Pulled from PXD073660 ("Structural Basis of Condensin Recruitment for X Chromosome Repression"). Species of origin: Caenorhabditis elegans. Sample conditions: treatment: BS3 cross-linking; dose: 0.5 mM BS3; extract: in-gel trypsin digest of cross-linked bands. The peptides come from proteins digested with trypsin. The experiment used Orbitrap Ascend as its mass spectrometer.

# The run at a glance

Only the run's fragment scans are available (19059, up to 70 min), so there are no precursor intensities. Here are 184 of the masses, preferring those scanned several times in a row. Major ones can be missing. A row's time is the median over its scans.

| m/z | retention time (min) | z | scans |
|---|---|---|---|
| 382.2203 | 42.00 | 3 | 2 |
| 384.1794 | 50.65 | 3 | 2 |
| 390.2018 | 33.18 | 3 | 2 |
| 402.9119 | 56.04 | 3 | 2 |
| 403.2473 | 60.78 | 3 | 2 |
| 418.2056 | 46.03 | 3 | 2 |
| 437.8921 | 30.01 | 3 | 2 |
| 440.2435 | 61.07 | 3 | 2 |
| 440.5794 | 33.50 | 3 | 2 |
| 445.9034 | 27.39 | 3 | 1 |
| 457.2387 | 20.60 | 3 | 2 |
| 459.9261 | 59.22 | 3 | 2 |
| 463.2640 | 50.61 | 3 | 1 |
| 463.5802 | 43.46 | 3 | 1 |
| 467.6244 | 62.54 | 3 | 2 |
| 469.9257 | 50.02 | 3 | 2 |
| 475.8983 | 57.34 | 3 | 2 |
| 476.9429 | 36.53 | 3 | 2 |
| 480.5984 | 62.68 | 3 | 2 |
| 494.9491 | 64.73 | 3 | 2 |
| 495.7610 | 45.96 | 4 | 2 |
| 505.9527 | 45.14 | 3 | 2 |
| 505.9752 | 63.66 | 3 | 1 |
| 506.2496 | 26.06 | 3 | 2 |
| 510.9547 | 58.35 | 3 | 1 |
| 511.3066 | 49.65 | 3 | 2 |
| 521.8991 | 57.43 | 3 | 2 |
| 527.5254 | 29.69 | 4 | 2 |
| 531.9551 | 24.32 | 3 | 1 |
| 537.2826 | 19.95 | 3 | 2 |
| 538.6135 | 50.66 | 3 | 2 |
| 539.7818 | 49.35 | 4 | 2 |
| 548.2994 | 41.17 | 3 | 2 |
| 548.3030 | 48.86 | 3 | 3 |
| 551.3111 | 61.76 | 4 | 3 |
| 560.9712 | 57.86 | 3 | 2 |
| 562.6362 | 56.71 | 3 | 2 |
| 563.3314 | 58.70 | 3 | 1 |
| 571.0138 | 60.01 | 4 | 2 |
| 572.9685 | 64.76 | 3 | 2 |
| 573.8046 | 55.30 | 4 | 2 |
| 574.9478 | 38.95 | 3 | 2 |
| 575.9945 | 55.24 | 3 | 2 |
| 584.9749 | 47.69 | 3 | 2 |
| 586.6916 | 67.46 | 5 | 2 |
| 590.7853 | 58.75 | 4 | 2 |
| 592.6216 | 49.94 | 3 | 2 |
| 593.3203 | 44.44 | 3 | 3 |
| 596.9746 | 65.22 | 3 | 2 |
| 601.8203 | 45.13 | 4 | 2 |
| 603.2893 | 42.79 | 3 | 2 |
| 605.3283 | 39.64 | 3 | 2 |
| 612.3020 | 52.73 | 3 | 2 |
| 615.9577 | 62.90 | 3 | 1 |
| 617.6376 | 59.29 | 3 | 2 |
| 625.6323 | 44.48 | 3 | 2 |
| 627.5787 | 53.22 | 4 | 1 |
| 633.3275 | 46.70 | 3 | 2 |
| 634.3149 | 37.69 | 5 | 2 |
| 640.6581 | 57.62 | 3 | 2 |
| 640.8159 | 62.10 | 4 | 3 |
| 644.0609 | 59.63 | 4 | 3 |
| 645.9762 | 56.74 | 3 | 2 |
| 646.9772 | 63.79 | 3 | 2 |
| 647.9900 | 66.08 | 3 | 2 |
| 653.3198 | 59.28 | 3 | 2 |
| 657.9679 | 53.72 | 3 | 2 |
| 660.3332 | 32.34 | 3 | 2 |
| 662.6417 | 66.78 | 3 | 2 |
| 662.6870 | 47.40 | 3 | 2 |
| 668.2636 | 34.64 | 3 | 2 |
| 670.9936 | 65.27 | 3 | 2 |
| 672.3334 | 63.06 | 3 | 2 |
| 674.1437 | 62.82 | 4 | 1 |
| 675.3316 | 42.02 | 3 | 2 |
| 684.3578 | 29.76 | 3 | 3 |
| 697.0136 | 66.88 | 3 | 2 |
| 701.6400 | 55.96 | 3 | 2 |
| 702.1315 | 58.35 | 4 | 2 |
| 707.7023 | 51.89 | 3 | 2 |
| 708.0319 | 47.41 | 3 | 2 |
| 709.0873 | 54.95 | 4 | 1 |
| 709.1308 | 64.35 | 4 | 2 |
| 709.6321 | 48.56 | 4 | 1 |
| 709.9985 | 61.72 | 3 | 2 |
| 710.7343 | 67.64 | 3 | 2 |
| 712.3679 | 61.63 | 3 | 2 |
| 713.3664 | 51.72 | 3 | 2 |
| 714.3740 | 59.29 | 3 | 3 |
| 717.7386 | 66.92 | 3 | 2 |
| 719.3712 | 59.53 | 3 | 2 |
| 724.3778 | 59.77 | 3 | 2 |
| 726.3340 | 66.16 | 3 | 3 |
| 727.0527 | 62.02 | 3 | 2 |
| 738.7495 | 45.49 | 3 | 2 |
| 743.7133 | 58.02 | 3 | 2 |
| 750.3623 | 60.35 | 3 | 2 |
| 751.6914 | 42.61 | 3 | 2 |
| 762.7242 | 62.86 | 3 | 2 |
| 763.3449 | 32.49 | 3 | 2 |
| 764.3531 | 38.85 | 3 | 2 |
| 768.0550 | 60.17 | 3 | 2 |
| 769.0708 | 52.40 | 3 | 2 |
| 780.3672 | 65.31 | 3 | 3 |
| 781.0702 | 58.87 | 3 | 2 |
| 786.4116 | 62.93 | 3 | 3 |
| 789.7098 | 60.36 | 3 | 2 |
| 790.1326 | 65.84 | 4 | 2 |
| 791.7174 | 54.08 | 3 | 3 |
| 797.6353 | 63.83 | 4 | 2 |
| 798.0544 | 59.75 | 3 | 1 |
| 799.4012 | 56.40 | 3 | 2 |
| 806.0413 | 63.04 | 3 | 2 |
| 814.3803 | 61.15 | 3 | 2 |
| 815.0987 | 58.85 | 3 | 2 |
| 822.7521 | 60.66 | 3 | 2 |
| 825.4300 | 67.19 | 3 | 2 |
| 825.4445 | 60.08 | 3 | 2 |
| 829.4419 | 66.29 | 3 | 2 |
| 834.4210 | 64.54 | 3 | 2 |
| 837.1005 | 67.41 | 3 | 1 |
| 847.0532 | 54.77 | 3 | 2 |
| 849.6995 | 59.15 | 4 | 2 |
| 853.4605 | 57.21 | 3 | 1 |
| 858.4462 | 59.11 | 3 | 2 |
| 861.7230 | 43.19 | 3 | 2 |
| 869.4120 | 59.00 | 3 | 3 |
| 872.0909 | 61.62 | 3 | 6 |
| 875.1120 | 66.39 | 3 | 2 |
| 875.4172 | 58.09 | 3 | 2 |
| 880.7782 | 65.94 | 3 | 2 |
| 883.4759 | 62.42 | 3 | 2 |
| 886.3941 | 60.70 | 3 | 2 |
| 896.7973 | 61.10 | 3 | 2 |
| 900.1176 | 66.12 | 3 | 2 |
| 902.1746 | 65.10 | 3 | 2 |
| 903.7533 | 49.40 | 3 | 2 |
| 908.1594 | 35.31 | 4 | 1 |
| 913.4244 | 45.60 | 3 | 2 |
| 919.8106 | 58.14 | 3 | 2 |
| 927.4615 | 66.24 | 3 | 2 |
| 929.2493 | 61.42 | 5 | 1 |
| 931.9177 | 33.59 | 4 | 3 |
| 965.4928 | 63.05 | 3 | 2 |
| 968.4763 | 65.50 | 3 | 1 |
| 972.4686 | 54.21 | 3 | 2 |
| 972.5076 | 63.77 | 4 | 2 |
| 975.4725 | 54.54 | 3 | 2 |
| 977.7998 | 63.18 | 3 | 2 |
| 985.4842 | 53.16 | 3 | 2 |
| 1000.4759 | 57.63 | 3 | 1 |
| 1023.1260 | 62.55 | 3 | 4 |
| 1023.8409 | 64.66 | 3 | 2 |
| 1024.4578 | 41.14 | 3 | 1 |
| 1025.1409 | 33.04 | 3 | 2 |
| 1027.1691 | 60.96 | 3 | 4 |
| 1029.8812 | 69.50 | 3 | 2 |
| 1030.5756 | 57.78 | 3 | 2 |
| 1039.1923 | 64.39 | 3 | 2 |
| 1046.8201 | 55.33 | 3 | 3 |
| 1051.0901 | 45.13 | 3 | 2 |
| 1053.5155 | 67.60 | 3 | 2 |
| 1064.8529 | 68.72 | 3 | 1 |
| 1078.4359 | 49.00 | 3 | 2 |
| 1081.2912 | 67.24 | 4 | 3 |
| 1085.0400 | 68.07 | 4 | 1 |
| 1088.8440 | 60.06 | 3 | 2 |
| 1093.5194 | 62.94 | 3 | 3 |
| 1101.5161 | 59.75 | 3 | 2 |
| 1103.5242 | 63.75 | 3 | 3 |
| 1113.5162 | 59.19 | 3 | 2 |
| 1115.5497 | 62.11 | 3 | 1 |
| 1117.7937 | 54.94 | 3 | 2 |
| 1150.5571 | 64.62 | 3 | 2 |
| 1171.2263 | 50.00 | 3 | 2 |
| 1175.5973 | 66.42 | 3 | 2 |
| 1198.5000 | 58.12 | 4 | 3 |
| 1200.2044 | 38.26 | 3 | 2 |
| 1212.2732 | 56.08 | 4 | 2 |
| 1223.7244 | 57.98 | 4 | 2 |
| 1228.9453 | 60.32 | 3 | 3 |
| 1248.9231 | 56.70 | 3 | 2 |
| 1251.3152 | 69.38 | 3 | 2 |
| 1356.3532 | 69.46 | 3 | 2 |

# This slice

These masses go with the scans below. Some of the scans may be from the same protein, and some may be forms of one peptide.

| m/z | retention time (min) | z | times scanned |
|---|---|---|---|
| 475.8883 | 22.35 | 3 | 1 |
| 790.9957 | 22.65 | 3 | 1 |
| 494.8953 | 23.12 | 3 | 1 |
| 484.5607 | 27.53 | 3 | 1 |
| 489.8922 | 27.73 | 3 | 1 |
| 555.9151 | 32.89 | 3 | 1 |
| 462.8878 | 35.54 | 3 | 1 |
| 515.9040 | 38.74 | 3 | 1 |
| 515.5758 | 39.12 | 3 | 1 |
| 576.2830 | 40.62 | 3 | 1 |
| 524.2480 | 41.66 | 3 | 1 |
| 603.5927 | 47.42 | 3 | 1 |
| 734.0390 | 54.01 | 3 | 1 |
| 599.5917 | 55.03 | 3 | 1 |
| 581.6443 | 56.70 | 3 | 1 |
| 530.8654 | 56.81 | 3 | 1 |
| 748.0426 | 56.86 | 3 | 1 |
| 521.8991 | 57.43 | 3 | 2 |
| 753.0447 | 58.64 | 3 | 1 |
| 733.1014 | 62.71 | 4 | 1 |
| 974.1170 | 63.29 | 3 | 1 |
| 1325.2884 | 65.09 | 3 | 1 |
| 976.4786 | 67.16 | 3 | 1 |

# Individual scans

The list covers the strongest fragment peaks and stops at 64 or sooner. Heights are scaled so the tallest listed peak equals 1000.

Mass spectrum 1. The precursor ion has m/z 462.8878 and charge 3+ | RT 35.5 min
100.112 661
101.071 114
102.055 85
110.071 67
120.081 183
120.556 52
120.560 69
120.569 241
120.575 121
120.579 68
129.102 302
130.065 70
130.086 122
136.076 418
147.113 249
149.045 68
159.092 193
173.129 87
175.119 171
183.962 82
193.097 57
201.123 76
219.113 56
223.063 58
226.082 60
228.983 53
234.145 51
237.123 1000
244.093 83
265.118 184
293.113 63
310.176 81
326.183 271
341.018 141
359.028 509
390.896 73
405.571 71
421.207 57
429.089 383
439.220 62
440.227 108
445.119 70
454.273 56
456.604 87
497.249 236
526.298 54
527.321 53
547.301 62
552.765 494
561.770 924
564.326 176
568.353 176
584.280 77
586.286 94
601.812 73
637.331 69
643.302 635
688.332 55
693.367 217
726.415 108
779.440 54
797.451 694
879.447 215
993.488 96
Suggested sequence: TYENWENRFK, very high, 99%
Protein: Condensin complex subunit 1 (dpy-28, Q9U2M1)
Fragment matches: 102.055 (immonium E); 120.081 (immonium F); 129.102 (y(1)-H2O); 130.086 (y(1)-NH3); 136.076 (immonium Y); 147.113 (y(1)); 159.092 (immonium W); 226.082 (internal-EN-H2O); 237.123 (a(2)); 244.093 (internal-EN); 265.118 (b(2)); 293.113 (internal-YE); 440.227 (y(6)^2); 497.249 (y(7)^2); 547.301 (y(4)-NH3); 552.765 (y(8)-H2O^2); 561.770 (y(8)^2); 564.326 (y(4)); 643.302 (y(9)^2); 693.367 (y(5)); 879.447 (y(6)); 993.488 (y(7))

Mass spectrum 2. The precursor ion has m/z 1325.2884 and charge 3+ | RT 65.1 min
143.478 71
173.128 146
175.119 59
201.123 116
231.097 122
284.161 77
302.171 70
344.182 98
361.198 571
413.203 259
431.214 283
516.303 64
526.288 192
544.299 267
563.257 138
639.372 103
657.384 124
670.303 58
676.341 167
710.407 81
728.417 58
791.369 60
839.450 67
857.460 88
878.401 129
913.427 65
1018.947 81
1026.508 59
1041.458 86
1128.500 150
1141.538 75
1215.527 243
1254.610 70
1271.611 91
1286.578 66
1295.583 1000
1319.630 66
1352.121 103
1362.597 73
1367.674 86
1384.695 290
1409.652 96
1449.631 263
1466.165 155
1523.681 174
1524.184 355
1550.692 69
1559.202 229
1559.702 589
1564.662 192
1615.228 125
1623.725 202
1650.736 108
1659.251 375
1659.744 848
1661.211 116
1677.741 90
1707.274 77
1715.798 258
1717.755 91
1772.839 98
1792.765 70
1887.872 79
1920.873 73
Suggested sequence: SITEIIAEADNNIPSEQIDKDIDSFSSYSDISDWR, very high, 99%
Protein: Condensin complex subunit 1 (dpy-28, Q9U2M1)
Fragment matches: 173.128 (a(2)); 175.119 (y(1)); 201.123 (b(2)); 231.097 (internal-TE); 284.161 (b(3)-H2O); 302.171 (b(3)); 344.182 (internal-ITE); 361.198 (y(2)); 413.203 (b(4)-H2O); 431.214 (b(4)); 516.303 (a(5)); 526.288 (b(5)-H2O); 544.299 (b(5)); 563.257 (y(4)); 639.372 (b(6)-H2O); 657.384 (b(6)); 670.303 (internal-PSEQID); 676.341 (y(5)); 710.407 (b(7)-H2O); 728.417 (b(7)); 791.369 (y(6)); 839.450 (b(8)-H2O); 857.460 (b(8)); 878.401 (y(7)); 1041.458 (y(8)); 1128.500 (y(9)); 1215.527 (y(10)); 1271.611 (b(12)); 1286.578 (y(22)-H2O^2); 1295.583 (y(22)^2); 1352.121 (y(23)^2); 1362.597 (y(11)); 1367.674 (b(13)-NH3); 1384.695 (b(13)); 1449.631 (y(12)); 1466.165 (y(25)^2); 1523.681 (y(26)^2); 1524.184 (y(26)^2 13C); 1550.692 (y(27)-NH3^2); 1559.202 (y(27)^2); 1559.702 (y(27)^2 13C); 1564.662 (y(13)); 1623.725 (y(28)^2); 1650.736 (y(29)-NH3^2); 1659.251 (y(29)^2); 1659.744 (y(29)^2 13C); 1677.741 (y(14)); 1707.274 (y(30)-NH3^2); 1792.765 (y(15)); 1920.873 (y(16))

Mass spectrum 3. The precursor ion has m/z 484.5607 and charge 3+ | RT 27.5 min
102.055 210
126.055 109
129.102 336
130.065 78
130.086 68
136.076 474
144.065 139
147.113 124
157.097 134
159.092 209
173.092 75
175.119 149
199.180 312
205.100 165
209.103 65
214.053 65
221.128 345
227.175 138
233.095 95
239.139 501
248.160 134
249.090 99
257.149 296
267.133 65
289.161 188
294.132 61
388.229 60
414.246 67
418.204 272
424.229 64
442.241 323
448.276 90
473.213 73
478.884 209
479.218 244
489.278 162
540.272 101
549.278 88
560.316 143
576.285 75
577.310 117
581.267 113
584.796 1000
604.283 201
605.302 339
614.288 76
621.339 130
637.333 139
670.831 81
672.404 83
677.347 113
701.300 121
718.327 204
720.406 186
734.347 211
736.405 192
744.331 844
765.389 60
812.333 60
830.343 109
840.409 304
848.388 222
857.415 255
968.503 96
Suggested sequence: (+26.02)-RASTYENWENR, moderate, 75%
Protein: Condensin complex subunit 1 (dpy-28, Q9U2M1), if the peptide is right
Fragment matches: 102.055 (immonium E); 136.076 (immonium Y); 159.092 (immonium W); 175.119 (y(1)); 289.161 (y(2)); 294.132 (y(4)-NH3^2); 414.246 (a(4)); 418.204 (y(3)); 424.229 (b(4)-H2O); 442.241 (b(4)); 478.884 (prec-NH3^3); 479.218 (prec-NH3^3 13C); 577.310 (a(5)); 604.283 (y(4)); 605.302 (b(5)); 701.300 (y(5)-NH3); 718.327 (y(5)); 734.347 (b(6)); 830.343 (y(6)-NH3); 848.388 (b(7))

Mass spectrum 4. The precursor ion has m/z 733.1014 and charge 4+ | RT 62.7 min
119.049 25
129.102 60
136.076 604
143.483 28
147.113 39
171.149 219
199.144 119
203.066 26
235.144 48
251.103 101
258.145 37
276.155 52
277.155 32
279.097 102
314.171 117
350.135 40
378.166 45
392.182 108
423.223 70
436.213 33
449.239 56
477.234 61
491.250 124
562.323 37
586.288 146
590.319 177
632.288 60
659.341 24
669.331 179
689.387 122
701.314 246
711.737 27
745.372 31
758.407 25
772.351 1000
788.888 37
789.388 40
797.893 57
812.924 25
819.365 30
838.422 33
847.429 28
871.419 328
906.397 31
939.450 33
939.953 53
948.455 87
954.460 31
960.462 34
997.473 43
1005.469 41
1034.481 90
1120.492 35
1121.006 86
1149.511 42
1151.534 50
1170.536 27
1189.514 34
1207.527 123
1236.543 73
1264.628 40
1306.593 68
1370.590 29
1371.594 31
Suggested sequence: VVDYLVSC(+57.02)SGALKDSVSDYVADYFEK, very high, 99%
Protein: Condensin complex subunit 1 (dpy-28, Q9U2M1)
Fragment matches: 129.102 (y(1)-H2O); 136.076 (immonium Y); 147.113 (y(1)); 171.149 (a(2)); 199.144 (b(2)); 203.066 (internal-DS); 251.103 (internal-DY-CO); 258.145 (y(2)-H2O); 276.155 (y(2)); 277.155 (internal-YL); 279.097 (internal-DY); 314.171 (b(3)); 350.135 (internal-ADY); 378.166 (y(6)-NH3^2); 392.182 (internal-DYL); 423.223 (y(3)); 436.213 (y(7)^2); 449.239 (a(4)); 477.234 (b(4)); 491.250 (internal-VDYL); 562.323 (a(5)); 586.288 (y(4)); 590.319 (b(5)); 689.387 (b(6)); 701.314 (y(5)); 745.372 (b(14)-H2O^2); 758.407 (b(7)-H2O); 772.351 (y(6)); 788.888 (b(15)-H2O^2); 789.388 (b(15)-H2O^2 13C); 797.893 (b(15)^2); 838.422 (b(16)-H2O^2); 847.429 (b(16)^2); 871.419 (y(7)); 939.450 (b(18)-H2O^2); 939.953 (b(18)-H2O^2 13C); 948.455 (b(18)^2); 997.473 (y(18)^2); 1005.469 (b(9)-H2O); 1034.481 (y(8)); 1121.006 (y(20)^2); 1149.511 (y(9)); 1151.534 (b(11)); 1170.536 (y(21)^2); 1236.543 (y(10)); 1264.628 (b(12))

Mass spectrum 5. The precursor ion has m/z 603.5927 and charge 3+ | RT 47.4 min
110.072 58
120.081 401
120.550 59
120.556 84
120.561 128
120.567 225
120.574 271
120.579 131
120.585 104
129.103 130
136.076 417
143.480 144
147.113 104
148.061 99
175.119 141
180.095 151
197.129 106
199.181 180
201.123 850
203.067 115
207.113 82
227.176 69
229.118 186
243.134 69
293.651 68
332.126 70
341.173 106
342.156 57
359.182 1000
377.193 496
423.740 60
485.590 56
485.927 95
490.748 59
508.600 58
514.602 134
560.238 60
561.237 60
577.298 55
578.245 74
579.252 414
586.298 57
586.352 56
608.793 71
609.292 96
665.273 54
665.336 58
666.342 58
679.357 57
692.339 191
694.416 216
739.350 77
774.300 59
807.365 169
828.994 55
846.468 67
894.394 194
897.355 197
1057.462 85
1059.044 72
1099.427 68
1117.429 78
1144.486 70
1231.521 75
Suggested sequence: DIDSFSSYSDISDW(+15.99)R, high, 90%
Protein: Condensin complex subunit 1 (dpy-28, Q9U2M1)
Fragment matches: 120.081 (immonium F); 136.076 (immonium Y); 175.119 (y(1)); 201.123 (a(2)); 203.067 (internal-DS); 229.118 (b(2)); 359.182 (y(2)-H2O); 377.193 (y(2)); 560.238 (b(5)-H2O); 561.237 (y(4)-H2O); 578.245 (b(5)); 579.252 (y(4)); 665.273 (b(6)); 692.339 (y(5)); 807.365 (y(6)); 894.394 (y(7)); 897.355 (b(8)-H2O); 1057.462 (y(8)); 1099.427 (b(10)-H2O); 1117.429 (b(10)); 1144.486 (y(9)); 1231.521 (y(10))

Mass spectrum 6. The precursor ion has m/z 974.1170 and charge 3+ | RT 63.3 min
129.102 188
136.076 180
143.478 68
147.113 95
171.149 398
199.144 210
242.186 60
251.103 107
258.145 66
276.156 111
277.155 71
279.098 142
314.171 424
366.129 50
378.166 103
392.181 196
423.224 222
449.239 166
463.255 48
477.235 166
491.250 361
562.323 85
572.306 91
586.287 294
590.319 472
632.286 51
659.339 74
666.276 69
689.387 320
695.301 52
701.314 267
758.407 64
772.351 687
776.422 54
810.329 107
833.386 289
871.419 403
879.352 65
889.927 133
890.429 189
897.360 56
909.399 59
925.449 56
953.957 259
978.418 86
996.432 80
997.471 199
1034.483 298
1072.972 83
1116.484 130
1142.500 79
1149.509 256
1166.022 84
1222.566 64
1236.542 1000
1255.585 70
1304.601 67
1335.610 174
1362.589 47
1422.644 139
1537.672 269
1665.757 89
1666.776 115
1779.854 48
Relative to scan 4, this peptide measures about 9.05 Da lighter. The peaks in common include scan 4's y(4), y(5), y(6), y(7), y(8), y(9), y(10) and y(18)^2. Shifted by that mass, divided by the ion's charge: that scan's b(11) to 1142.500, b(12) to 1255.585, y(20)^2 to 1116.484, y(21)^2 to 1166.022.
Suggested sequence: VVDYLVSC(+47.98)SGALKDSVSDYVADYFEK, high, 90%
Protein: Condensin complex subunit 1 (dpy-28, Q9U2M1)
Fragment matches: 129.102 (y(1)-H2O); 136.076 (immonium Y); 147.113 (y(1)); 171.149 (a(2)); 199.144 (b(2)); 242.186 (internal-LK); 251.103 (internal-DY-CO); 258.145 (y(2)-H2O); 276.156 (y(2)); 277.155 (internal-YL); 279.098 (internal-DY); 314.171 (b(3)); 366.129 (internal-SDY); 378.166 (y(6)-NH3^2); 392.181 (internal-DYL); 423.224 (y(3)); 449.239 (a(4)); 463.255 (internal-YLVS); 477.235 (b(4)); 491.250 (internal-VDYL); 562.323 (a(5)); 572.306 (b(5)-H2O); 586.287 (y(4)); 590.319 (b(5)); 689.387 (b(6)); 701.314 (y(5)); 758.407 (b(7)-H2O); 772.351 (y(6)); 776.422 (b(7)); 833.386 (y(14)^2); 871.419 (y(7)); 889.927 (y(15)^2); 890.429 (y(15)^2 13C); 909.399 (b(8)-H2O); 925.449 (y(16)^2); 953.957 (y(17)^2); 996.432 (b(9)-H2O); 997.471 (y(18)^2); 1034.483 (y(8)); 1072.972 (y(19)^2); 1116.484 (y(20)^2); 1142.500 (b(11)); 1149.509 (y(9)); 1166.022 (y(21)^2); 1222.566 (y(22)^2); 1236.542 (y(10)); 1255.585 (b(12)); 1335.610 (y(11)); 1422.644 (y(12)); 1537.672 (y(13)); 1665.757 (y(14))

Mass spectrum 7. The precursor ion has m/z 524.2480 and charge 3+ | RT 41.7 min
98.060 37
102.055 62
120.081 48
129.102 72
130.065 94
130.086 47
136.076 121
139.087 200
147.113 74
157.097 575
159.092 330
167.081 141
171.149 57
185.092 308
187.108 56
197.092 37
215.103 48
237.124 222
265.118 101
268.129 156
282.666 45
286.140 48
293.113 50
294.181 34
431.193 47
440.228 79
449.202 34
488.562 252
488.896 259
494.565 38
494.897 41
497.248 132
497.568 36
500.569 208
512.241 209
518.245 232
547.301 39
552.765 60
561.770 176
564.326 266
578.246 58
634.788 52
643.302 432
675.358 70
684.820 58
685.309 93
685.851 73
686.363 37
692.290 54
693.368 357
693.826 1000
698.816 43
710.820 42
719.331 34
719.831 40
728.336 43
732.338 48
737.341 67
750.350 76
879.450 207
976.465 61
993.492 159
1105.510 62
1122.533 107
Relative to scan 1, this peptide measures about 184.08 Da heavier. The peaks in common include scan 1's y(4), y(5), y(6), y(6)^2, y(7), y(7)^2, y(8)^2 and y(9)^2. Shifted by that mass: that scan's b(2) to 449.202 (b(4) here).
Suggested sequence: (+26.02)-ASTYENWENRFK, high, 90%
Protein: Condensin complex subunit 1 (dpy-28, Q9U2M1)
Fragment matches: 98.060 (b(1)); 102.055 (immonium E); 120.081 (immonium F); 129.102 (y(1)-H2O); 130.086 (y(1)-NH3); 136.076 (immonium Y); 147.113 (y(1)); 157.097 (a(2)); 159.092 (immonium W); 167.081 (b(2)-H2O); 185.092 (b(2)); 237.124 (internal-TY-CO); 265.118 (internal-TY); 268.129 (b(3)-H2O); 282.666 (y(4)^2); 286.140 (b(3)); 293.113 (internal-YE); 294.181 (y(2)); 431.193 (b(4)-H2O); 440.228 (y(6)^2); 449.202 (b(4)); 497.248 (y(7)^2); 518.245 (prec-H2O^3); 547.301 (y(4)-NH3); 552.765 (y(8)-H2O^2); 561.770 (y(8)^2); 564.326 (y(4)); 578.246 (b(5)); 634.788 (y(9)-NH3^2); 643.302 (y(9)^2); 675.358 (y(5)-H2O); 684.820 (y(10)-H2O^2); 685.309 (y(10)-NH3^2); 692.290 (b(6)); 693.368 (y(5)); 693.826 (y(10)^2); 728.336 (y(11)-H2O^2); 737.341 (y(11)^2); 879.450 (y(6)); 976.465 (y(7)-NH3); 993.492 (y(7)); 1105.510 (y(8)-NH3); 1122.533 (y(8))

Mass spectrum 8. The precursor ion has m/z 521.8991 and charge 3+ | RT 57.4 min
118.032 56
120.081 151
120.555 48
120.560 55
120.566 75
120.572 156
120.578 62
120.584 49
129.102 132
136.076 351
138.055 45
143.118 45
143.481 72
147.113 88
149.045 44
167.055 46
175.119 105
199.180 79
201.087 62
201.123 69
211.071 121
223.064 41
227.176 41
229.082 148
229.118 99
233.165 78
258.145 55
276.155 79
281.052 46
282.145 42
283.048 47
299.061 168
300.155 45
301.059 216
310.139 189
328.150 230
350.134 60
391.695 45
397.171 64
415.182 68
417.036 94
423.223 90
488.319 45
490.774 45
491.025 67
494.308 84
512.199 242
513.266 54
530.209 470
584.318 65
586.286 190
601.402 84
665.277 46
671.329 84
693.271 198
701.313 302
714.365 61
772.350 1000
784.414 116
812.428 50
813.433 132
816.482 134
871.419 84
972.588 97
Compared with scan 4, this peptide measures about 1365.70 Da lighter. The peaks in common include scan 4's y(1), y(2), y(3), y(4), y(5), y(6) and y(7).
Suggested sequence: (+26.02)-DSVSDYVADYFEK, high, 90%
Protein: Condensin complex subunit 1 (dpy-28, Q9U2M1)
Fragment matches: 120.081 (immonium F); 129.102 (y(1)-H2O); 136.076 (immonium Y); 147.113 (y(1)); 201.087 (a(2)); 211.071 (b(2)-H2O); 229.082 (b(2)); 258.145 (y(2)-H2O); 276.155 (y(2)); 300.155 (a(3)); 310.139 (b(3)-H2O); 328.150 (b(3)); 350.134 (internal-ADY); 397.171 (b(4)-H2O); 415.182 (b(4)); 423.223 (y(3)); 512.199 (b(5)-H2O); 530.209 (b(5)); 586.286 (y(4)); 665.277 (a(6)); 693.271 (b(6)); 701.313 (y(5)); 772.350 (y(6)); 871.419 (y(7))

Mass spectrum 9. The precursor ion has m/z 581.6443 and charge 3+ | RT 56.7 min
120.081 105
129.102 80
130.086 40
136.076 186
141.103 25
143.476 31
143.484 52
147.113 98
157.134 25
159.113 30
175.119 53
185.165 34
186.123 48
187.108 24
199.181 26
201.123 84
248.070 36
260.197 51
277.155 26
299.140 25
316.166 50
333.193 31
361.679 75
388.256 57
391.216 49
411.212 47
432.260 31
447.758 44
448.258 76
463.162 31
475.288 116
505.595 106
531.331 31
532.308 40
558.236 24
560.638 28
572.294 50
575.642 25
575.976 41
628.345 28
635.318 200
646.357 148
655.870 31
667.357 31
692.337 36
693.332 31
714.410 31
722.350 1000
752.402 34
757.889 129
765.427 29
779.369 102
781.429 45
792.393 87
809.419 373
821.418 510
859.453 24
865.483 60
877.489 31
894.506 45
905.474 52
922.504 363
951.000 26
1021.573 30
Suggested sequence: FK(+57.02)VVDYLVSC(+57.02)SGALK, low, 55% / (+57.02)-FKVVDYLVSC(+57.02)SGALK, very low, 15%
Protein: Condensin complex subunit 1 (dpy-28, Q9U2M1), if the peptide is right
Fragment matches (first sequence): 120.081 (immonium F); 129.102 (y(1)-H2O); 130.086 (y(1)-NH3); 136.076 (immonium Y); 147.113 (y(1)); 159.113 (internal-VS-CO); 187.108 (internal-VS); 248.070 (internal-SC(+57.02)); 260.197 (y(2)); 277.155 (internal-YL); 316.166 (b(2)-NH3); 333.193 (b(2)); 361.679 (y(7)^2); 388.256 (y(4)); 411.212 (y(8)^2); 432.260 (b(3)); 475.288 (y(5)); 531.331 (b(4)); 575.642 (prec-H2O^3); 575.976 (prec-H2O^3 13C); 628.345 (b(5)-H2O); 635.318 (y(6)); 646.357 (b(5)); 722.350 (y(7)); 781.429 (a(6)); 792.393 (b(6)-NH3); 809.419 (b(6)); 821.418 (y(8)); 894.506 (a(7)); 905.474 (b(7)-NH3); 922.504 (b(7)); 1021.573 (b(8))

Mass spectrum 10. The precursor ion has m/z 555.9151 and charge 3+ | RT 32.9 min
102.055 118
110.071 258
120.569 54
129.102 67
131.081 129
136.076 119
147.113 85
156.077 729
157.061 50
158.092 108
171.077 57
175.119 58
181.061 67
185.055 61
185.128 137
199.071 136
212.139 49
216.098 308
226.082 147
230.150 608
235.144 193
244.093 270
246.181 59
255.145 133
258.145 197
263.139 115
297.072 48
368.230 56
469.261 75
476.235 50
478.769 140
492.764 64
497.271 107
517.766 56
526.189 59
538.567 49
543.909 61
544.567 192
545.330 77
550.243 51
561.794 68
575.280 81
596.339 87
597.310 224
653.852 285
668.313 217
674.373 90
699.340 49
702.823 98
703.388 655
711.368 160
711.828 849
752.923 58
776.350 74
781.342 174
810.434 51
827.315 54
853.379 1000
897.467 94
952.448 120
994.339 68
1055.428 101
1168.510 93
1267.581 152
Suggested sequence: NESGEDHSVDVELVH, very high, 99%
Protein: Condensin complex subunit 1 (dpy-28, Q9U2M1)
Fragment matches: 102.055 (immonium E); 110.071 (immonium H); 156.077 (y(1)); 216.098 (a(2)); 226.082 (b(2)-H2O); 244.093 (b(2)); 255.145 (y(2)); 368.230 (y(3)); 497.271 (y(4)); 517.766 (y(9)^2); 550.243 (prec-NH3^3); 575.280 (y(10)^2); 596.339 (y(5)); 668.313 (y(12)^2); 702.823 (y(13)-H2O^2); 711.368 (y(6)); 711.828 (y(13)^2); 776.350 (y(14)^2); 810.434 (y(7)); 897.467 (y(8))

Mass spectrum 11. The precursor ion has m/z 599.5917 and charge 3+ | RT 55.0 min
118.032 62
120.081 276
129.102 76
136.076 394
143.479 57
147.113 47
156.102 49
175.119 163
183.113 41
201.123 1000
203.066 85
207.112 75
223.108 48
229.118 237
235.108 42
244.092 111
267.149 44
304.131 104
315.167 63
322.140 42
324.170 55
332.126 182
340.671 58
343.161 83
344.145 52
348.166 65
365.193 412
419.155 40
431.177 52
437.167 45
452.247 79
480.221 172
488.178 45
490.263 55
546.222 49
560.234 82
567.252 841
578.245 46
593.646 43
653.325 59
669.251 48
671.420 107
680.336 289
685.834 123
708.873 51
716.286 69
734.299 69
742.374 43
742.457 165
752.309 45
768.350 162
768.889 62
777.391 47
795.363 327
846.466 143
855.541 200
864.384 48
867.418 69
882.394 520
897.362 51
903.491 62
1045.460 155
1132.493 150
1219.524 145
Against scan 5, this peptide measures about 12.00 Da lighter. Shared peaks include that scan's b(2), b(5) and y(1). Shifted by that mass: scan 5's y(2) to 365.193, y(4) to 567.252, y(5) to 680.336, y(6) to 795.363, y(7) to 882.394.
Suggested sequence: DIDSFSSYSDISDW(+3.99)R, high, 90%
Protein: Condensin complex subunit 1 (dpy-28, Q9U2M1)
Fragment matches: 120.081 (immonium F); 136.076 (immonium Y); 175.119 (y(1)); 201.123 (a(2)); 203.066 (internal-DS); 207.112 (internal-SF-CO); 229.118 (b(2)); 235.108 (internal-SF); 304.131 (internal-SFS-H2O); 322.140 (internal-SFS); 340.671 (y(5)^2); 344.145 (b(3)); 348.166 (y(2)-NH3); 365.193 (y(2)); 431.177 (b(4)); 437.167 (internal-DSFS); 480.221 (y(3)); 560.234 (b(5)-H2O); 567.252 (y(4)); 578.245 (b(5)); 680.336 (y(5)); 734.299 (b(7)-H2O); 752.309 (b(7)); 795.363 (y(6)); 864.384 (y(7)-H2O); 882.394 (y(7)); 897.362 (b(8)-H2O); 1045.460 (y(8)); 1132.493 (y(9)); 1219.524 (y(10))

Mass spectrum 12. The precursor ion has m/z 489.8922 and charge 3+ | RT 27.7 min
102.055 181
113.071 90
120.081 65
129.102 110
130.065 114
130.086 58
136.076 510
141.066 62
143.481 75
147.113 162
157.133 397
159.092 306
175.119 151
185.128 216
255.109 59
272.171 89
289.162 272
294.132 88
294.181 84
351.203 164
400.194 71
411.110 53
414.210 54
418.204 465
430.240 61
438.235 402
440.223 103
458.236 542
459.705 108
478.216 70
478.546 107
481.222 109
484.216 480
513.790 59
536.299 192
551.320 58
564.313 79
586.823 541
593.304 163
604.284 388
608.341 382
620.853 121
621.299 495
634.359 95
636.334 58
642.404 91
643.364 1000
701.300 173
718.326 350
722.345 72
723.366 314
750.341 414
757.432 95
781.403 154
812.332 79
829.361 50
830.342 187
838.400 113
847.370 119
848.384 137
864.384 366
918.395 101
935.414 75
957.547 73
Suggested sequence: (+42.01)-RASTYENWENR, moderate, 70%
Protein: Condensin complex subunit 1 (dpy-28, Q9U2M1), if the peptide is right
Fragment matches: 102.055 (immonium E); 136.076 (immonium Y); 159.092 (immonium W); 175.119 (y(1)); 289.162 (y(2)); 294.132 (y(4)-NH3^2); 400.194 (y(3)-H2O); 418.204 (y(3)); 430.240 (a(4)); 440.223 (b(4)-H2O); 458.236 (b(4)); 484.216 (prec-NH3^3); 593.304 (a(5)); 604.284 (y(4)); 621.299 (b(5)); 701.300 (y(5)-NH3); 718.326 (y(5)); 722.345 (a(6)); 750.341 (b(6)); 829.361 (y(6)-H2O); 830.342 (y(6)-NH3); 847.370 (y(6)); 864.384 (b(7))

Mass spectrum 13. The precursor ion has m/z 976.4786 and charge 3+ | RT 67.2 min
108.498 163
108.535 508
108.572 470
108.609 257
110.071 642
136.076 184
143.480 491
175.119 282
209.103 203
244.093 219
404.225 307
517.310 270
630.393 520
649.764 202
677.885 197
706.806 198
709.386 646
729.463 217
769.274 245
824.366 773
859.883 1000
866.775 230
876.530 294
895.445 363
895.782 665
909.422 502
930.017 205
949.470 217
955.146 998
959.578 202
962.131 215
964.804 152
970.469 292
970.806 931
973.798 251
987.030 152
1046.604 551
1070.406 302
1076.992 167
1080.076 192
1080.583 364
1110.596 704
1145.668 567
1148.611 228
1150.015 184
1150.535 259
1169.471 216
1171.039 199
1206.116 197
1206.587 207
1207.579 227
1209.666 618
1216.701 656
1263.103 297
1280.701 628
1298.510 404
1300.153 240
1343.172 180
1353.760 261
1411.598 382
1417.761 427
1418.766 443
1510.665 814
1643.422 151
Compared with scan 10, this peptide measures about 1261.69 Da heavier. The peaks in common include that scan's b(2). Shifted by that mass, divided by the ion's charge: scan 10's y(1) to 1417.761 (y(12) here), y(9)^2 to 1148.611 (y(20)^2 here), y(10)^2 to 1206.116 (y(21)^2 here).
Suggested sequence: NESGEDHSVDVELVHAVSM(+15.99)FVILTQR, very high, 99%
Protein: Condensin complex subunit 1 (dpy-28, Q9U2M1)
Fragment matches: 110.071 (immonium H); 175.119 (y(1)); 209.103 (internal-HA); 244.093 (b(2)); 404.225 (y(3)); 517.310 (y(4)); 630.393 (y(5)); 649.764 (b(12)^2); 709.386 (y(12)^2); 729.463 (y(6)); 769.274 (b(7)); 824.366 (b(15)^2); 859.883 (b(16)^2); 876.530 (y(7)); 895.445 (y(24)^3); 895.782 (y(24)^3 13C); 909.422 (b(17)^2); 955.146 (prec-CH4SO^3); 970.469 (prec-H2O^3); 970.806 (prec-NH3^3); 987.030 (y(17)^2); 1046.604 (y(9)-CH4SO); 1070.406 (b(10)); 1080.076 (y(19)^2); 1080.583 (y(19)^2 13C); 1110.596 (y(9)); 1145.668 (y(10)-CH4SO); 1148.611 (y(20)^2); 1169.471 (b(11)); 1206.116 (y(21)^2); 1209.666 (y(10)); 1216.701 (y(11)-CH4SO); 1280.701 (y(11)); 1298.510 (b(12)); 1353.760 (y(12)-CH4SO); 1411.598 (b(13)); 1417.761 (y(12)); 1418.766 (y(12) 13C); 1510.665 (b(14))

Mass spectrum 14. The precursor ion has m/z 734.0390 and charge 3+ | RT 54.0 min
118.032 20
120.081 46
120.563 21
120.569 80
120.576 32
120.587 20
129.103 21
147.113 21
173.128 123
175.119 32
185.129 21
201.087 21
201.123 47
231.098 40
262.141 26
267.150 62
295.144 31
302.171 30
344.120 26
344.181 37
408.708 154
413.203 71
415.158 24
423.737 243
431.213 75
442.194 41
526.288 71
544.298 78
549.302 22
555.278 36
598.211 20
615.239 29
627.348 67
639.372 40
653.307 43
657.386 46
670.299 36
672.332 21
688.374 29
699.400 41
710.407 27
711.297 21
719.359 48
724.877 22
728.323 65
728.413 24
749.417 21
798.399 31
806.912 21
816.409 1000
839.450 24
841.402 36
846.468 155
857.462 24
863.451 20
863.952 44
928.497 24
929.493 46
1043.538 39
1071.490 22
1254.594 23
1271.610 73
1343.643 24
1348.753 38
Compared with scan 2, the neutral mass is about 1773.75 Da lighter. The peaks in common include scan 2's b(2), b(3), b(4), b(5), b(6), b(7), b(8) and b(12). Moved by the same mass, divided by the ion's charge: scan 2's y(22)^2 to 408.708 (y(7)^2 here), y(27)^2 to 672.332 (y(12)^2 here).
Suggested sequence: SITEIIAEADNNIPSEQIDK, very high, 99%
Protein: Condensin complex subunit 1 (dpy-28, Q9U2M1)
Fragment matches: 129.103 (y(1)-H2O); 147.113 (y(1)); 173.128 (a(2)); 185.129 (internal-IA); 201.087 (internal-AE); 201.123 (b(2)); 231.098 (internal-TE); 262.141 (y(2)); 302.171 (b(3)); 344.120 (internal-DNN); 344.181 (internal-ITE); 408.708 (y(7)^2); 413.203 (b(4)-H2O); 415.158 (internal-ADNN); 431.213 (b(4)); 442.194 (internal-PSEQ); 526.288 (b(5)-H2O); 544.298 (b(5)); 555.278 (internal-PSEQI); 639.372 (b(6)-H2O); 657.386 (b(6)); 670.299 (internal-PSEQID); 672.332 (y(12)^2); 710.407 (b(7)-H2O); 719.359 (y(6)); 728.413 (b(7)); 798.399 (y(7)-H2O); 816.409 (y(7)); 839.450 (b(8)-H2O); 857.462 (b(8)); 928.497 (b(9)); 929.493 (y(8)); 1254.594 (b(12)-NH3); 1271.610 (b(12)); 1343.643 (y(12))

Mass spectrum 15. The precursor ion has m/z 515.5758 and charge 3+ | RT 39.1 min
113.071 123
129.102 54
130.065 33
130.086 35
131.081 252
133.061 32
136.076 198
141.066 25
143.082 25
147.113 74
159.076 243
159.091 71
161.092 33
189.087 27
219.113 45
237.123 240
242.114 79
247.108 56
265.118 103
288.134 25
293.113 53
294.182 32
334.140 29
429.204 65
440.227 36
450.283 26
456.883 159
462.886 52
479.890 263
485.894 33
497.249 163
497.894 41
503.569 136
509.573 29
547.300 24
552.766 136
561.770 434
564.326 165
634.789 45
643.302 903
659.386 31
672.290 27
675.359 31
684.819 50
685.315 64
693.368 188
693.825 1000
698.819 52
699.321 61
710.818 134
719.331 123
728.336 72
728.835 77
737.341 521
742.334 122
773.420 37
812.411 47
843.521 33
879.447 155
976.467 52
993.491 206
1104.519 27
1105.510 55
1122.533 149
Relative to scan 7, the neutral mass is about 26.02 Da lighter. The peaks in common include that scan's y(6)^2, y(7), y(7)^2, y(8), y(8)^2, y(9)^2, y(10)^2 and y(11)^2. Shifted by that mass: that scan's b(2) to 159.076.
Suggested sequence: ASTYENWENRFK, very high, 99%
Protein: Condensin complex subunit 1 (dpy-28, Q9U2M1)
Fragment matches: 129.102 (y(1)-H2O); 130.086 (y(1)-NH3); 131.081 (a(2)); 136.076 (immonium Y); 141.066 (b(2)-H2O); 147.113 (y(1)); 159.076 (b(2)); 159.091 (immonium W); 161.092 (internal-ST-CO); 189.087 (internal-ST); 237.123 (internal-TY-CO); 242.114 (b(3)-H2O); 247.108 (internal-TY-H2O); 265.118 (internal-TY); 293.113 (internal-YE); 294.182 (y(2)); 429.204 (y(9)^3); 440.227 (y(6)^2); 450.283 (y(3)); 462.886 (y(10)^3); 497.249 (y(7)^2); 509.573 (prec-H2O^3); 547.300 (y(4)-NH3); 552.766 (y(8)-H2O^2); 561.770 (y(8)^2); 564.326 (y(4)); 634.789 (y(9)-NH3^2); 643.302 (y(9)^2); 675.359 (y(5)-H2O); 684.819 (y(10)-H2O^2); 685.315 (y(10)-NH3^2); 693.368 (y(5)); 693.825 (y(10)^2); 728.336 (y(11)-H2O^2); 728.835 (y(11)-NH3^2); 737.341 (y(11)^2); 879.447 (y(6)); 976.467 (y(7)-NH3); 993.491 (y(7)); 1104.519 (y(8)-H2O); 1105.510 (y(8)-NH3); 1122.533 (y(8))

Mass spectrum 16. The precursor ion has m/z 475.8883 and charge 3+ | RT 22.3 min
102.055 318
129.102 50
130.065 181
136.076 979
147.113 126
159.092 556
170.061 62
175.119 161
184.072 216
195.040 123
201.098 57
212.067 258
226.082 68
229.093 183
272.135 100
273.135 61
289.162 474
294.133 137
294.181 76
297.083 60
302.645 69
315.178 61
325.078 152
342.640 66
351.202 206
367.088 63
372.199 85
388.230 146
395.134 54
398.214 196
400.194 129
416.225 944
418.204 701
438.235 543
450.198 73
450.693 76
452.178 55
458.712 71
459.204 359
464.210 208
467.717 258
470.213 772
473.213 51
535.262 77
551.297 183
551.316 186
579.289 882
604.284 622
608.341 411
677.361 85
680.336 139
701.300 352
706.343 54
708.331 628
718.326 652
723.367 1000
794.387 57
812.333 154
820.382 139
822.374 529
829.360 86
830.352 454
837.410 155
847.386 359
Suggested sequence: RASTYENWENR, very high, 99%
Protein: Condensin complex subunit 1 (dpy-28, Q9U2M1)
Fragment matches: 102.055 (immonium E); 136.076 (immonium Y); 159.092 (immonium W); 175.119 (y(1)); 272.135 (y(2)-NH3); 289.162 (y(2)); 294.133 (y(4)-NH3^2); 302.645 (y(4)^2); 315.178 (b(3)); 388.230 (a(4)); 398.214 (b(4)-H2O); 400.194 (y(3)-H2O); 416.225 (b(4)); 418.204 (y(3)); 470.213 (prec-NH3^3); 551.297 (a(5)); 579.289 (b(5)); 604.284 (y(4)); 680.336 (a(6)); 701.300 (y(5)-NH3); 708.331 (b(6)); 718.326 (y(5)); 822.374 (b(7)); 829.360 (y(6)-H2O)

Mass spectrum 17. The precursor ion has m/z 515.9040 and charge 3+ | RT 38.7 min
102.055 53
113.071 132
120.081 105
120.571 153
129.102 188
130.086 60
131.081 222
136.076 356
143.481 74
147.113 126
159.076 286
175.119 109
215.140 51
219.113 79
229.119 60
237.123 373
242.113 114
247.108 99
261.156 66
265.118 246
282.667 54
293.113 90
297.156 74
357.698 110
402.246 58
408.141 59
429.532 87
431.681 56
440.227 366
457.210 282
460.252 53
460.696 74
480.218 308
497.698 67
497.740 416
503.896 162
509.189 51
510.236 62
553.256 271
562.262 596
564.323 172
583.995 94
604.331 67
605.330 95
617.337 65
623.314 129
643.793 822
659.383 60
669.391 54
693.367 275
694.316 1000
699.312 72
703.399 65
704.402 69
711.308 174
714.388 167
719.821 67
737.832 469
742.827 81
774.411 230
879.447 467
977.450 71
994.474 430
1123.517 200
Against scan 15, the neutral mass is about 0.98 Da heavier. The peaks in common include that scan's b(2), y(1), y(4), y(5), y(6) and y(6)^2. Shifted by that mass, divided by the ion's charge: that scan's y(7) to 994.474, y(7)^2 to 497.740, y(8) to 1123.517, y(8)^2 to 562.262, y(9)^2 to 643.793.
Suggested sequence: ASTYEN(+0.98)WENRFK, very high, 99%
Protein: Condensin complex subunit 1 (dpy-28, Q9U2M1)
Fragment matches: 102.055 (immonium E); 120.081 (immonium F); 129.102 (y(1)-H2O); 130.086 (y(1)-NH3); 131.081 (a(2)); 136.076 (immonium Y); 147.113 (y(1)); 159.076 (b(2)); 237.123 (internal-TY-CO); 242.113 (b(3)-H2O); 247.108 (internal-TY-H2O); 265.118 (internal-TY); 282.667 (y(4)^2); 293.113 (internal-YE); 408.141 (internal-YEN(+0.98)); 429.532 (y(9)^3); 440.227 (y(6)^2); 497.740 (y(7)^2); 509.189 (internal-TYEN(+0.98)); 553.256 (y(8)-H2O^2); 562.262 (y(8)^2); 564.323 (y(4)); 643.793 (y(9)^2); 693.367 (y(5)); 694.316 (y(10)^2); 737.832 (y(11)^2); 879.447 (y(6)); 977.450 (y(7)-NH3); 994.474 (y(7)); 1123.517 (y(8))

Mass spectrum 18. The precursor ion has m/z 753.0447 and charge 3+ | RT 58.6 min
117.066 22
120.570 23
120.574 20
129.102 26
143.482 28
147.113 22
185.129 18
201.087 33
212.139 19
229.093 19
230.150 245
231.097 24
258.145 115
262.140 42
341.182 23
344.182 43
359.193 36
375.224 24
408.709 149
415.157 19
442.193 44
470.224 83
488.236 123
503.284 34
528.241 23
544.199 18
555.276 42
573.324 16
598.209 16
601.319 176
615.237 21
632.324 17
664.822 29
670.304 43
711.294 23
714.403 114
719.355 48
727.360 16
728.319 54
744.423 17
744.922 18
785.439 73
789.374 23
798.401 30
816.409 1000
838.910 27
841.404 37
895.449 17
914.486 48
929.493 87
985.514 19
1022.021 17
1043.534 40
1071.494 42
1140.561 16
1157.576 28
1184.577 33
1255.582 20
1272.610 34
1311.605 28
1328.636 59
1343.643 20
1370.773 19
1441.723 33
Against scan 14, this peptide measures about 57.02 Da heavier. The peaks in common include scan 14's y(1), y(2), y(6), y(7), y(7)^2, y(8) and y(12). Moved by the same mass: scan 14's b(2) to 258.145, b(3) to 359.193, b(4) to 488.236, b(5) to 601.319, b(6) to 714.403.
Suggested sequence: (+57.02)-SITEIIAEADNNIPSEQIDK, moderate, 70%
Protein: Condensin complex subunit 1 (dpy-28, Q9U2M1), if the peptide is right
Fragment matches: 117.066 (a(1)); 129.102 (y(1)-H2O); 147.113 (y(1)); 185.129 (internal-IA); 201.087 (internal-AE); 229.093 (internal-NN); 230.150 (a(2)); 231.097 (internal-TE); 258.145 (b(2)); 262.140 (y(2)); 341.182 (b(3)-H2O); 344.182 (internal-ITE); 359.193 (b(3)); 375.224 (y(3)); 408.709 (y(7)^2); 415.157 (internal-ADNN); 442.193 (internal-PSEQ); 470.224 (b(4)-H2O); 488.236 (b(4)); 503.284 (y(4)); 555.276 (internal-PSEQI); 573.324 (a(5)); 601.319 (b(5)); 632.324 (y(5)); 670.304 (internal-PSEQID); 714.403 (b(6)); 719.355 (y(6)); 785.439 (b(7)); 798.401 (y(7)-H2O); 816.409 (y(7)); 914.486 (b(8)); 929.493 (y(8)); 985.514 (b(9)); 1043.534 (y(9)); 1140.561 (y(10)-NH3); 1157.576 (y(10)); 1255.582 (y(11)-NH3); 1272.610 (y(11)); 1311.605 (b(12)-NH3); 1328.636 (b(12)); 1343.643 (y(12)); 1441.723 (b(13))

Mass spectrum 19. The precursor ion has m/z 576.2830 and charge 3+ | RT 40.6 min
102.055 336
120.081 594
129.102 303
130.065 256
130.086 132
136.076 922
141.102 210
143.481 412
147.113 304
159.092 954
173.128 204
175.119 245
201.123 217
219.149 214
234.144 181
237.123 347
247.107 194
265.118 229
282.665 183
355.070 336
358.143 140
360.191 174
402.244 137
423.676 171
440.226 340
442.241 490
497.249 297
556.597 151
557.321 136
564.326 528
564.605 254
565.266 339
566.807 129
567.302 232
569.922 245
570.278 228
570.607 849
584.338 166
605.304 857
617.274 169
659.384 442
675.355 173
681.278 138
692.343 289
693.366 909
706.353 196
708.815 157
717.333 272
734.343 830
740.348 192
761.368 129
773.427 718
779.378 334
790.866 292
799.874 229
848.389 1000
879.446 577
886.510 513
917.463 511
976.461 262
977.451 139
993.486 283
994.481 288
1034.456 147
Against scan 7, this peptide measures about 156.11 Da heavier. Recurring here: that scan's y(1), y(4), y(4)^2, y(5), y(6), y(6)^2, y(7) and y(7)^2. Moved by the same mass: scan 7's b(3) to 442.241 (b(4) here), b(4) to 605.304 (b(5) here), b(5) to 734.343 (b(6) here), b(6) to 848.389 (b(7) here).
Suggested sequence: (+26.02)-RASTYENWENRFK, moderate, 70%
Protein: Condensin complex subunit 1 (dpy-28, Q9U2M1), if the peptide is right
Fragment matches: 102.055 (immonium E); 120.081 (immonium F); 129.102 (y(1)-H2O); 130.086 (y(1)-NH3); 136.076 (immonium Y); 147.113 (y(1)); 159.092 (immonium W); 237.123 (internal-TY-CO); 247.107 (internal-TY-H2O); 265.118 (internal-TY); 282.665 (y(4)^2); 440.226 (y(6)^2); 442.241 (b(4)); 497.249 (y(7)^2); 564.326 (y(4)); 570.278 (prec-H2O^3); 570.607 (prec-NH3^3); 605.304 (b(5)); 675.355 (y(5)-H2O); 693.366 (y(5)); 706.353 (a(6)); 708.815 (b(11)-NH3^2); 717.333 (b(11)^2); 734.343 (b(6)); 790.866 (b(12)^2); 848.389 (b(7)); 879.446 (y(6)); 976.461 (y(7)-NH3); 993.486 (y(7)); 994.481 (y(7) 13C); 1034.456 (b(8))

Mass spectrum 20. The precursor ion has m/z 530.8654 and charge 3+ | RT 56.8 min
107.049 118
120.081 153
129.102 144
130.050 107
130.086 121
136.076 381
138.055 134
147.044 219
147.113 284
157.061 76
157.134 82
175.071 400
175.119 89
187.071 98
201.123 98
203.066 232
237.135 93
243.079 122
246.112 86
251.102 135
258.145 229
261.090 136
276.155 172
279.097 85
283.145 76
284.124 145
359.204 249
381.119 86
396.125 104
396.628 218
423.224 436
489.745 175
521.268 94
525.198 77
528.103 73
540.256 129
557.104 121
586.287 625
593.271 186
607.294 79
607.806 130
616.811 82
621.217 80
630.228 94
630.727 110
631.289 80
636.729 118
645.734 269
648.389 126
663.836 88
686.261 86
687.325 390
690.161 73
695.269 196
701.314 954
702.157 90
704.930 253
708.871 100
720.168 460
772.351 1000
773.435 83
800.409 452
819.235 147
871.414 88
Relative to scan 8, the neutral mass is about 26.90 Da heavier. The peaks in common include that scan's y(1), y(2), y(3), y(4), y(5), y(6) and y(7). Shifted by that mass: that scan's b(5) to 557.104, b(6) to 720.168.
Suggested sequence: DSVSDYVADYFEK + an iron(III) ion in place of three protons (+52.911 Da) (site open), high, 90%
Protein: Condensin complex subunit 1 (dpy-28, Q9U2M1)
Fragment matches: 120.081 (immonium F); 129.102 (y(1)-H2O); 130.086 (y(1)-NH3); 136.076 (immonium Y); 147.113 (y(1)); 175.071 (a(2)); 187.071 (internal-AD); 203.066 (b(2)); 251.102 (internal-DY-CO); 258.145 (y(2)-H2O); 276.155 (y(2)); 279.097 (internal-DY); 284.124 (b(3)-H2O); 423.224 (y(3)); 557.104 (b(5)); 586.287 (y(4)); 701.314 (y(5)); 702.157 (b(6)-H2O); 720.168 (b(6)); 772.351 (y(6)); 819.235 (b(7)); 871.414 (y(7))

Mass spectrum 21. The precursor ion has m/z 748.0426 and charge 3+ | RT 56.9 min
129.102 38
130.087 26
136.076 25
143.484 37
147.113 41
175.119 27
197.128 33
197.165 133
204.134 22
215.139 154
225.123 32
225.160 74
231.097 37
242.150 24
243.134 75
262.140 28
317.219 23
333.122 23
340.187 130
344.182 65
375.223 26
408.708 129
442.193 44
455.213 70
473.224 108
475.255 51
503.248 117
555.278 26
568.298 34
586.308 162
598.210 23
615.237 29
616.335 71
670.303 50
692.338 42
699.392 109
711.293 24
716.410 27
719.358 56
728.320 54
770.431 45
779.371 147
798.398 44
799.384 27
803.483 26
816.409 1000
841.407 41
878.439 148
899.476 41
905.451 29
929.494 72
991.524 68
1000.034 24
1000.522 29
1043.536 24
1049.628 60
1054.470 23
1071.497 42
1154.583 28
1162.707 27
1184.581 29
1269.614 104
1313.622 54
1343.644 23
Relative to scan 14, this peptide measures about 42.01 Da heavier. Shared peaks include that scan's y(1), y(2), y(6), y(7), y(7)^2, y(8) and y(12). Moved by the same mass: that scan's b(2) to 243.134, b(3) to 344.182, b(4) to 473.224, b(5) to 586.308, b(6) to 699.392.
Suggested sequence: (+42.01)-SITEIIAEADNNIPSEQIDK, high, 90%
Protein: Condensin complex subunit 1 (dpy-28, Q9U2M1)
Fragment matches: 129.102 (y(1)-H2O); 130.087 (y(1)-NH3); 147.113 (y(1)); 215.139 (a(2)); 225.123 (b(2)-H2O); 231.097 (internal-TE); 242.150 (internal-QI); 243.134 (b(2)); 262.140 (y(2)); 344.182 (b(3)); 375.223 (y(3)); 408.708 (y(7)^2); 442.193 (internal-PSEQ); 455.213 (b(4)-H2O); 473.224 (b(4)); 555.278 (internal-PSEQI); 568.298 (b(5)-H2O); 586.308 (b(5)); 670.303 (internal-PSEQID); 699.392 (b(6)); 719.358 (y(6)); 770.431 (b(7)); 798.398 (y(7)-H2O); 799.384 (y(7)-NH3); 816.409 (y(7)); 899.476 (b(8)); 929.494 (y(8)); 1043.536 (y(9)); 1313.622 (b(12)); 1343.644 (y(12))

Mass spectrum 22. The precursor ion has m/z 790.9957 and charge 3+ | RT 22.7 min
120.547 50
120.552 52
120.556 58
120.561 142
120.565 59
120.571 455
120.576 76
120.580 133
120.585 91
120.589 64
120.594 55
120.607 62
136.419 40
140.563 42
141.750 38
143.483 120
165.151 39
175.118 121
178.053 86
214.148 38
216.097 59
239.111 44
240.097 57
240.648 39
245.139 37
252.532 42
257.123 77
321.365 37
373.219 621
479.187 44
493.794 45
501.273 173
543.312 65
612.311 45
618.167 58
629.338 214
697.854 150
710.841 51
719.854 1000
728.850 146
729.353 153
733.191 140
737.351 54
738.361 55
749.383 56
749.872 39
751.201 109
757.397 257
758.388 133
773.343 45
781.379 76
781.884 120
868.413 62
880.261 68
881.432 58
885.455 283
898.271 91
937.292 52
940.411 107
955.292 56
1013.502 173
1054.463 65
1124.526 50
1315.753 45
Suggested sequence: EDEDM(+15.99)DFGSTSQQQQQQPTR, very high, 99%
Protein: Condensin complex subunit 1 (dpy-28, Q9U2M1)
Fragment matches: 175.118 (y(1)); 373.219 (y(3)); 501.273 (y(4)); 612.311 (y(5)-NH3); 618.167 (b(5)-H2O); 629.338 (y(5)); 728.850 (y(13)-NH3^2); 729.353 (y(13)-NH3^2 13C); 733.191 (b(6)-H2O); 737.351 (y(13)^2); 751.201 (b(6)); 757.397 (y(6)); 868.413 (y(15)^2); 880.261 (b(7)-H2O); 885.455 (y(7)); 898.271 (b(7)); 937.292 (b(8)-H2O); 955.292 (b(8)); 1013.502 (y(8)); 1124.526 (y(9)-NH3)

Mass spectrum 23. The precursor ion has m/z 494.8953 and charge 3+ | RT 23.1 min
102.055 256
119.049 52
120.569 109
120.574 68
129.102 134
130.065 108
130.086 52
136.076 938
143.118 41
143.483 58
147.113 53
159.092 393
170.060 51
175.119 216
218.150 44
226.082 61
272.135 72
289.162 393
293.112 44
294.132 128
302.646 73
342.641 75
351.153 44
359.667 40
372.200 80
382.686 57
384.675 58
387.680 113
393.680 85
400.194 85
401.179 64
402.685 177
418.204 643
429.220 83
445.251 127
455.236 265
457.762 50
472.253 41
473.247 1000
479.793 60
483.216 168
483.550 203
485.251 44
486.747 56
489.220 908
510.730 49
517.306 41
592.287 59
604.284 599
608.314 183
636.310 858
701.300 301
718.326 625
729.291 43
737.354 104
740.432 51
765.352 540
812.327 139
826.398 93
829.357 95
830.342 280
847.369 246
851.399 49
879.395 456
Relative to scan 16, this peptide measures about 57.02 Da heavier. Recurring here: scan 16's y(1), y(2), y(3), y(4), y(4)^2 and y(5). Shifted by that mass: scan 16's b(3) to 372.200, b(4) to 473.247, b(5) to 636.310, b(6) to 765.352, b(7) to 879.395.
Suggested sequence: (+57.02)-RASTYENWENR, moderate, 65%
Protein: Condensin complex subunit 1 (dpy-28, Q9U2M1), if the peptide is right
Fragment matches: 102.055 (immonium E); 136.076 (immonium Y); 159.092 (immonium W); 175.119 (y(1)); 272.135 (y(2)-NH3); 289.162 (y(2)); 293.112 (internal-YE); 294.132 (y(4)-NH3^2); 302.646 (y(4)^2); 351.153 (y(5)-NH3^2); 359.667 (y(5)^2); 372.200 (b(3)); 400.194 (y(3)-H2O); 401.179 (y(3)-NH3); 418.204 (y(3)); 445.251 (a(4)); 455.236 (b(4)-H2O); 473.247 (b(4)); 489.220 (prec-NH3^3); 604.284 (y(4)); 608.314 (a(5)); 636.310 (b(5)); 701.300 (y(5)-NH3); 718.326 (y(5)); 737.354 (a(6)); 765.352 (b(6)); 829.357 (y(6)-H2O); 830.342 (y(6)-NH3); 847.369 (y(6)); 851.399 (a(7)); 879.395 (b(7))

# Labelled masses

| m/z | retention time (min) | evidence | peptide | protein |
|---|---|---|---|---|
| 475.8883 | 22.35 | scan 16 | RASTYENWENR | dpy-28 |
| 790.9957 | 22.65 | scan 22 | EDEDM(+15.99)DFGSTSQQQQQQPTR | dpy-28 |
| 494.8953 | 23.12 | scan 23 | (+57.02)-RASTYENWENR (uncertain) | dpy-28, if the peptide is right |
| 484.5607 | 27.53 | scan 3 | (+26.02)-RASTYENWENR (uncertain) | dpy-28, if the peptide is right |
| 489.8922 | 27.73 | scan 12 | (+42.01)-RASTYENWENR (uncertain) | dpy-28, if the peptide is right |
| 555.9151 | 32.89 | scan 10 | NESGEDHSVDVELVH | dpy-28 |
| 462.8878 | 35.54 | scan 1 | TYENWENRFK | dpy-28 |
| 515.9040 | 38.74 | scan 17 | ASTYEN(+0.98)WENRFK | dpy-28 |
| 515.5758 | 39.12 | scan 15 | ASTYENWENRFK | dpy-28 |
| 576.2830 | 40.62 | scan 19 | (+26.02)-RASTYENWENRFK (uncertain) | dpy-28, if the peptide is right |
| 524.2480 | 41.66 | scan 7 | (+26.02)-ASTYENWENRFK | dpy-28 |
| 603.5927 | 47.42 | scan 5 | DIDSFSSYSDISDW(+15.99)R | dpy-28 |
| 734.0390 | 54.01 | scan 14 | SITEIIAEADNNIPSEQIDK | dpy-28 |
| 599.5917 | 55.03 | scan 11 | DIDSFSSYSDISDW(+3.99)R | dpy-28 |
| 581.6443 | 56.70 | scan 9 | FK(+57.02)VVDYLVSC(+57.02)SGALK (uncertain) | dpy-28, if the peptide is right |
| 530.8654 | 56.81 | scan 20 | DSVSDYVADYFEK + an iron(III) ion in place of three protons (+52.911 Da) (site open) | dpy-28 |
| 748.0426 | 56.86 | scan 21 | (+42.01)-SITEIIAEADNNIPSEQIDK | dpy-28 |
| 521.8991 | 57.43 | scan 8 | (+26.02)-DSVSDYVADYFEK | dpy-28 |
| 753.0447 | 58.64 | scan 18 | (+57.02)-SITEIIAEADNNIPSEQIDK (uncertain) | dpy-28, if the peptide is right |
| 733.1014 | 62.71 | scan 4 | VVDYLVSC(+57.02)SGALKDSVSDYVADYFEK | dpy-28 |
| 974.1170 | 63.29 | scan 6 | VVDYLVSC(+47.98)SGALKDSVSDYVADYFEK | dpy-28 |
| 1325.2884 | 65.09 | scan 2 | SITEIIAEADNNIPSEQIDKDIDSFSSYSDISDWR | dpy-28 |
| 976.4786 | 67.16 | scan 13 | NESGEDHSVDVELVHAVSM(+15.99)FVILTQR | dpy-28 |

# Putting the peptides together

- Scans 1, 2, 4, 5, 6, 7, 8, 10, 11, 13, 14, 15, 16, 17, 20, 21 and 22: 11 peptides of Condensin complex subunit 1 (dpy-28, Q9U2M1). These scans cover residues 18-37, 47-81 and 96-160 of its 1499 residues. Scans 3, 9, 12, 18, 19 and 23 may belong here too.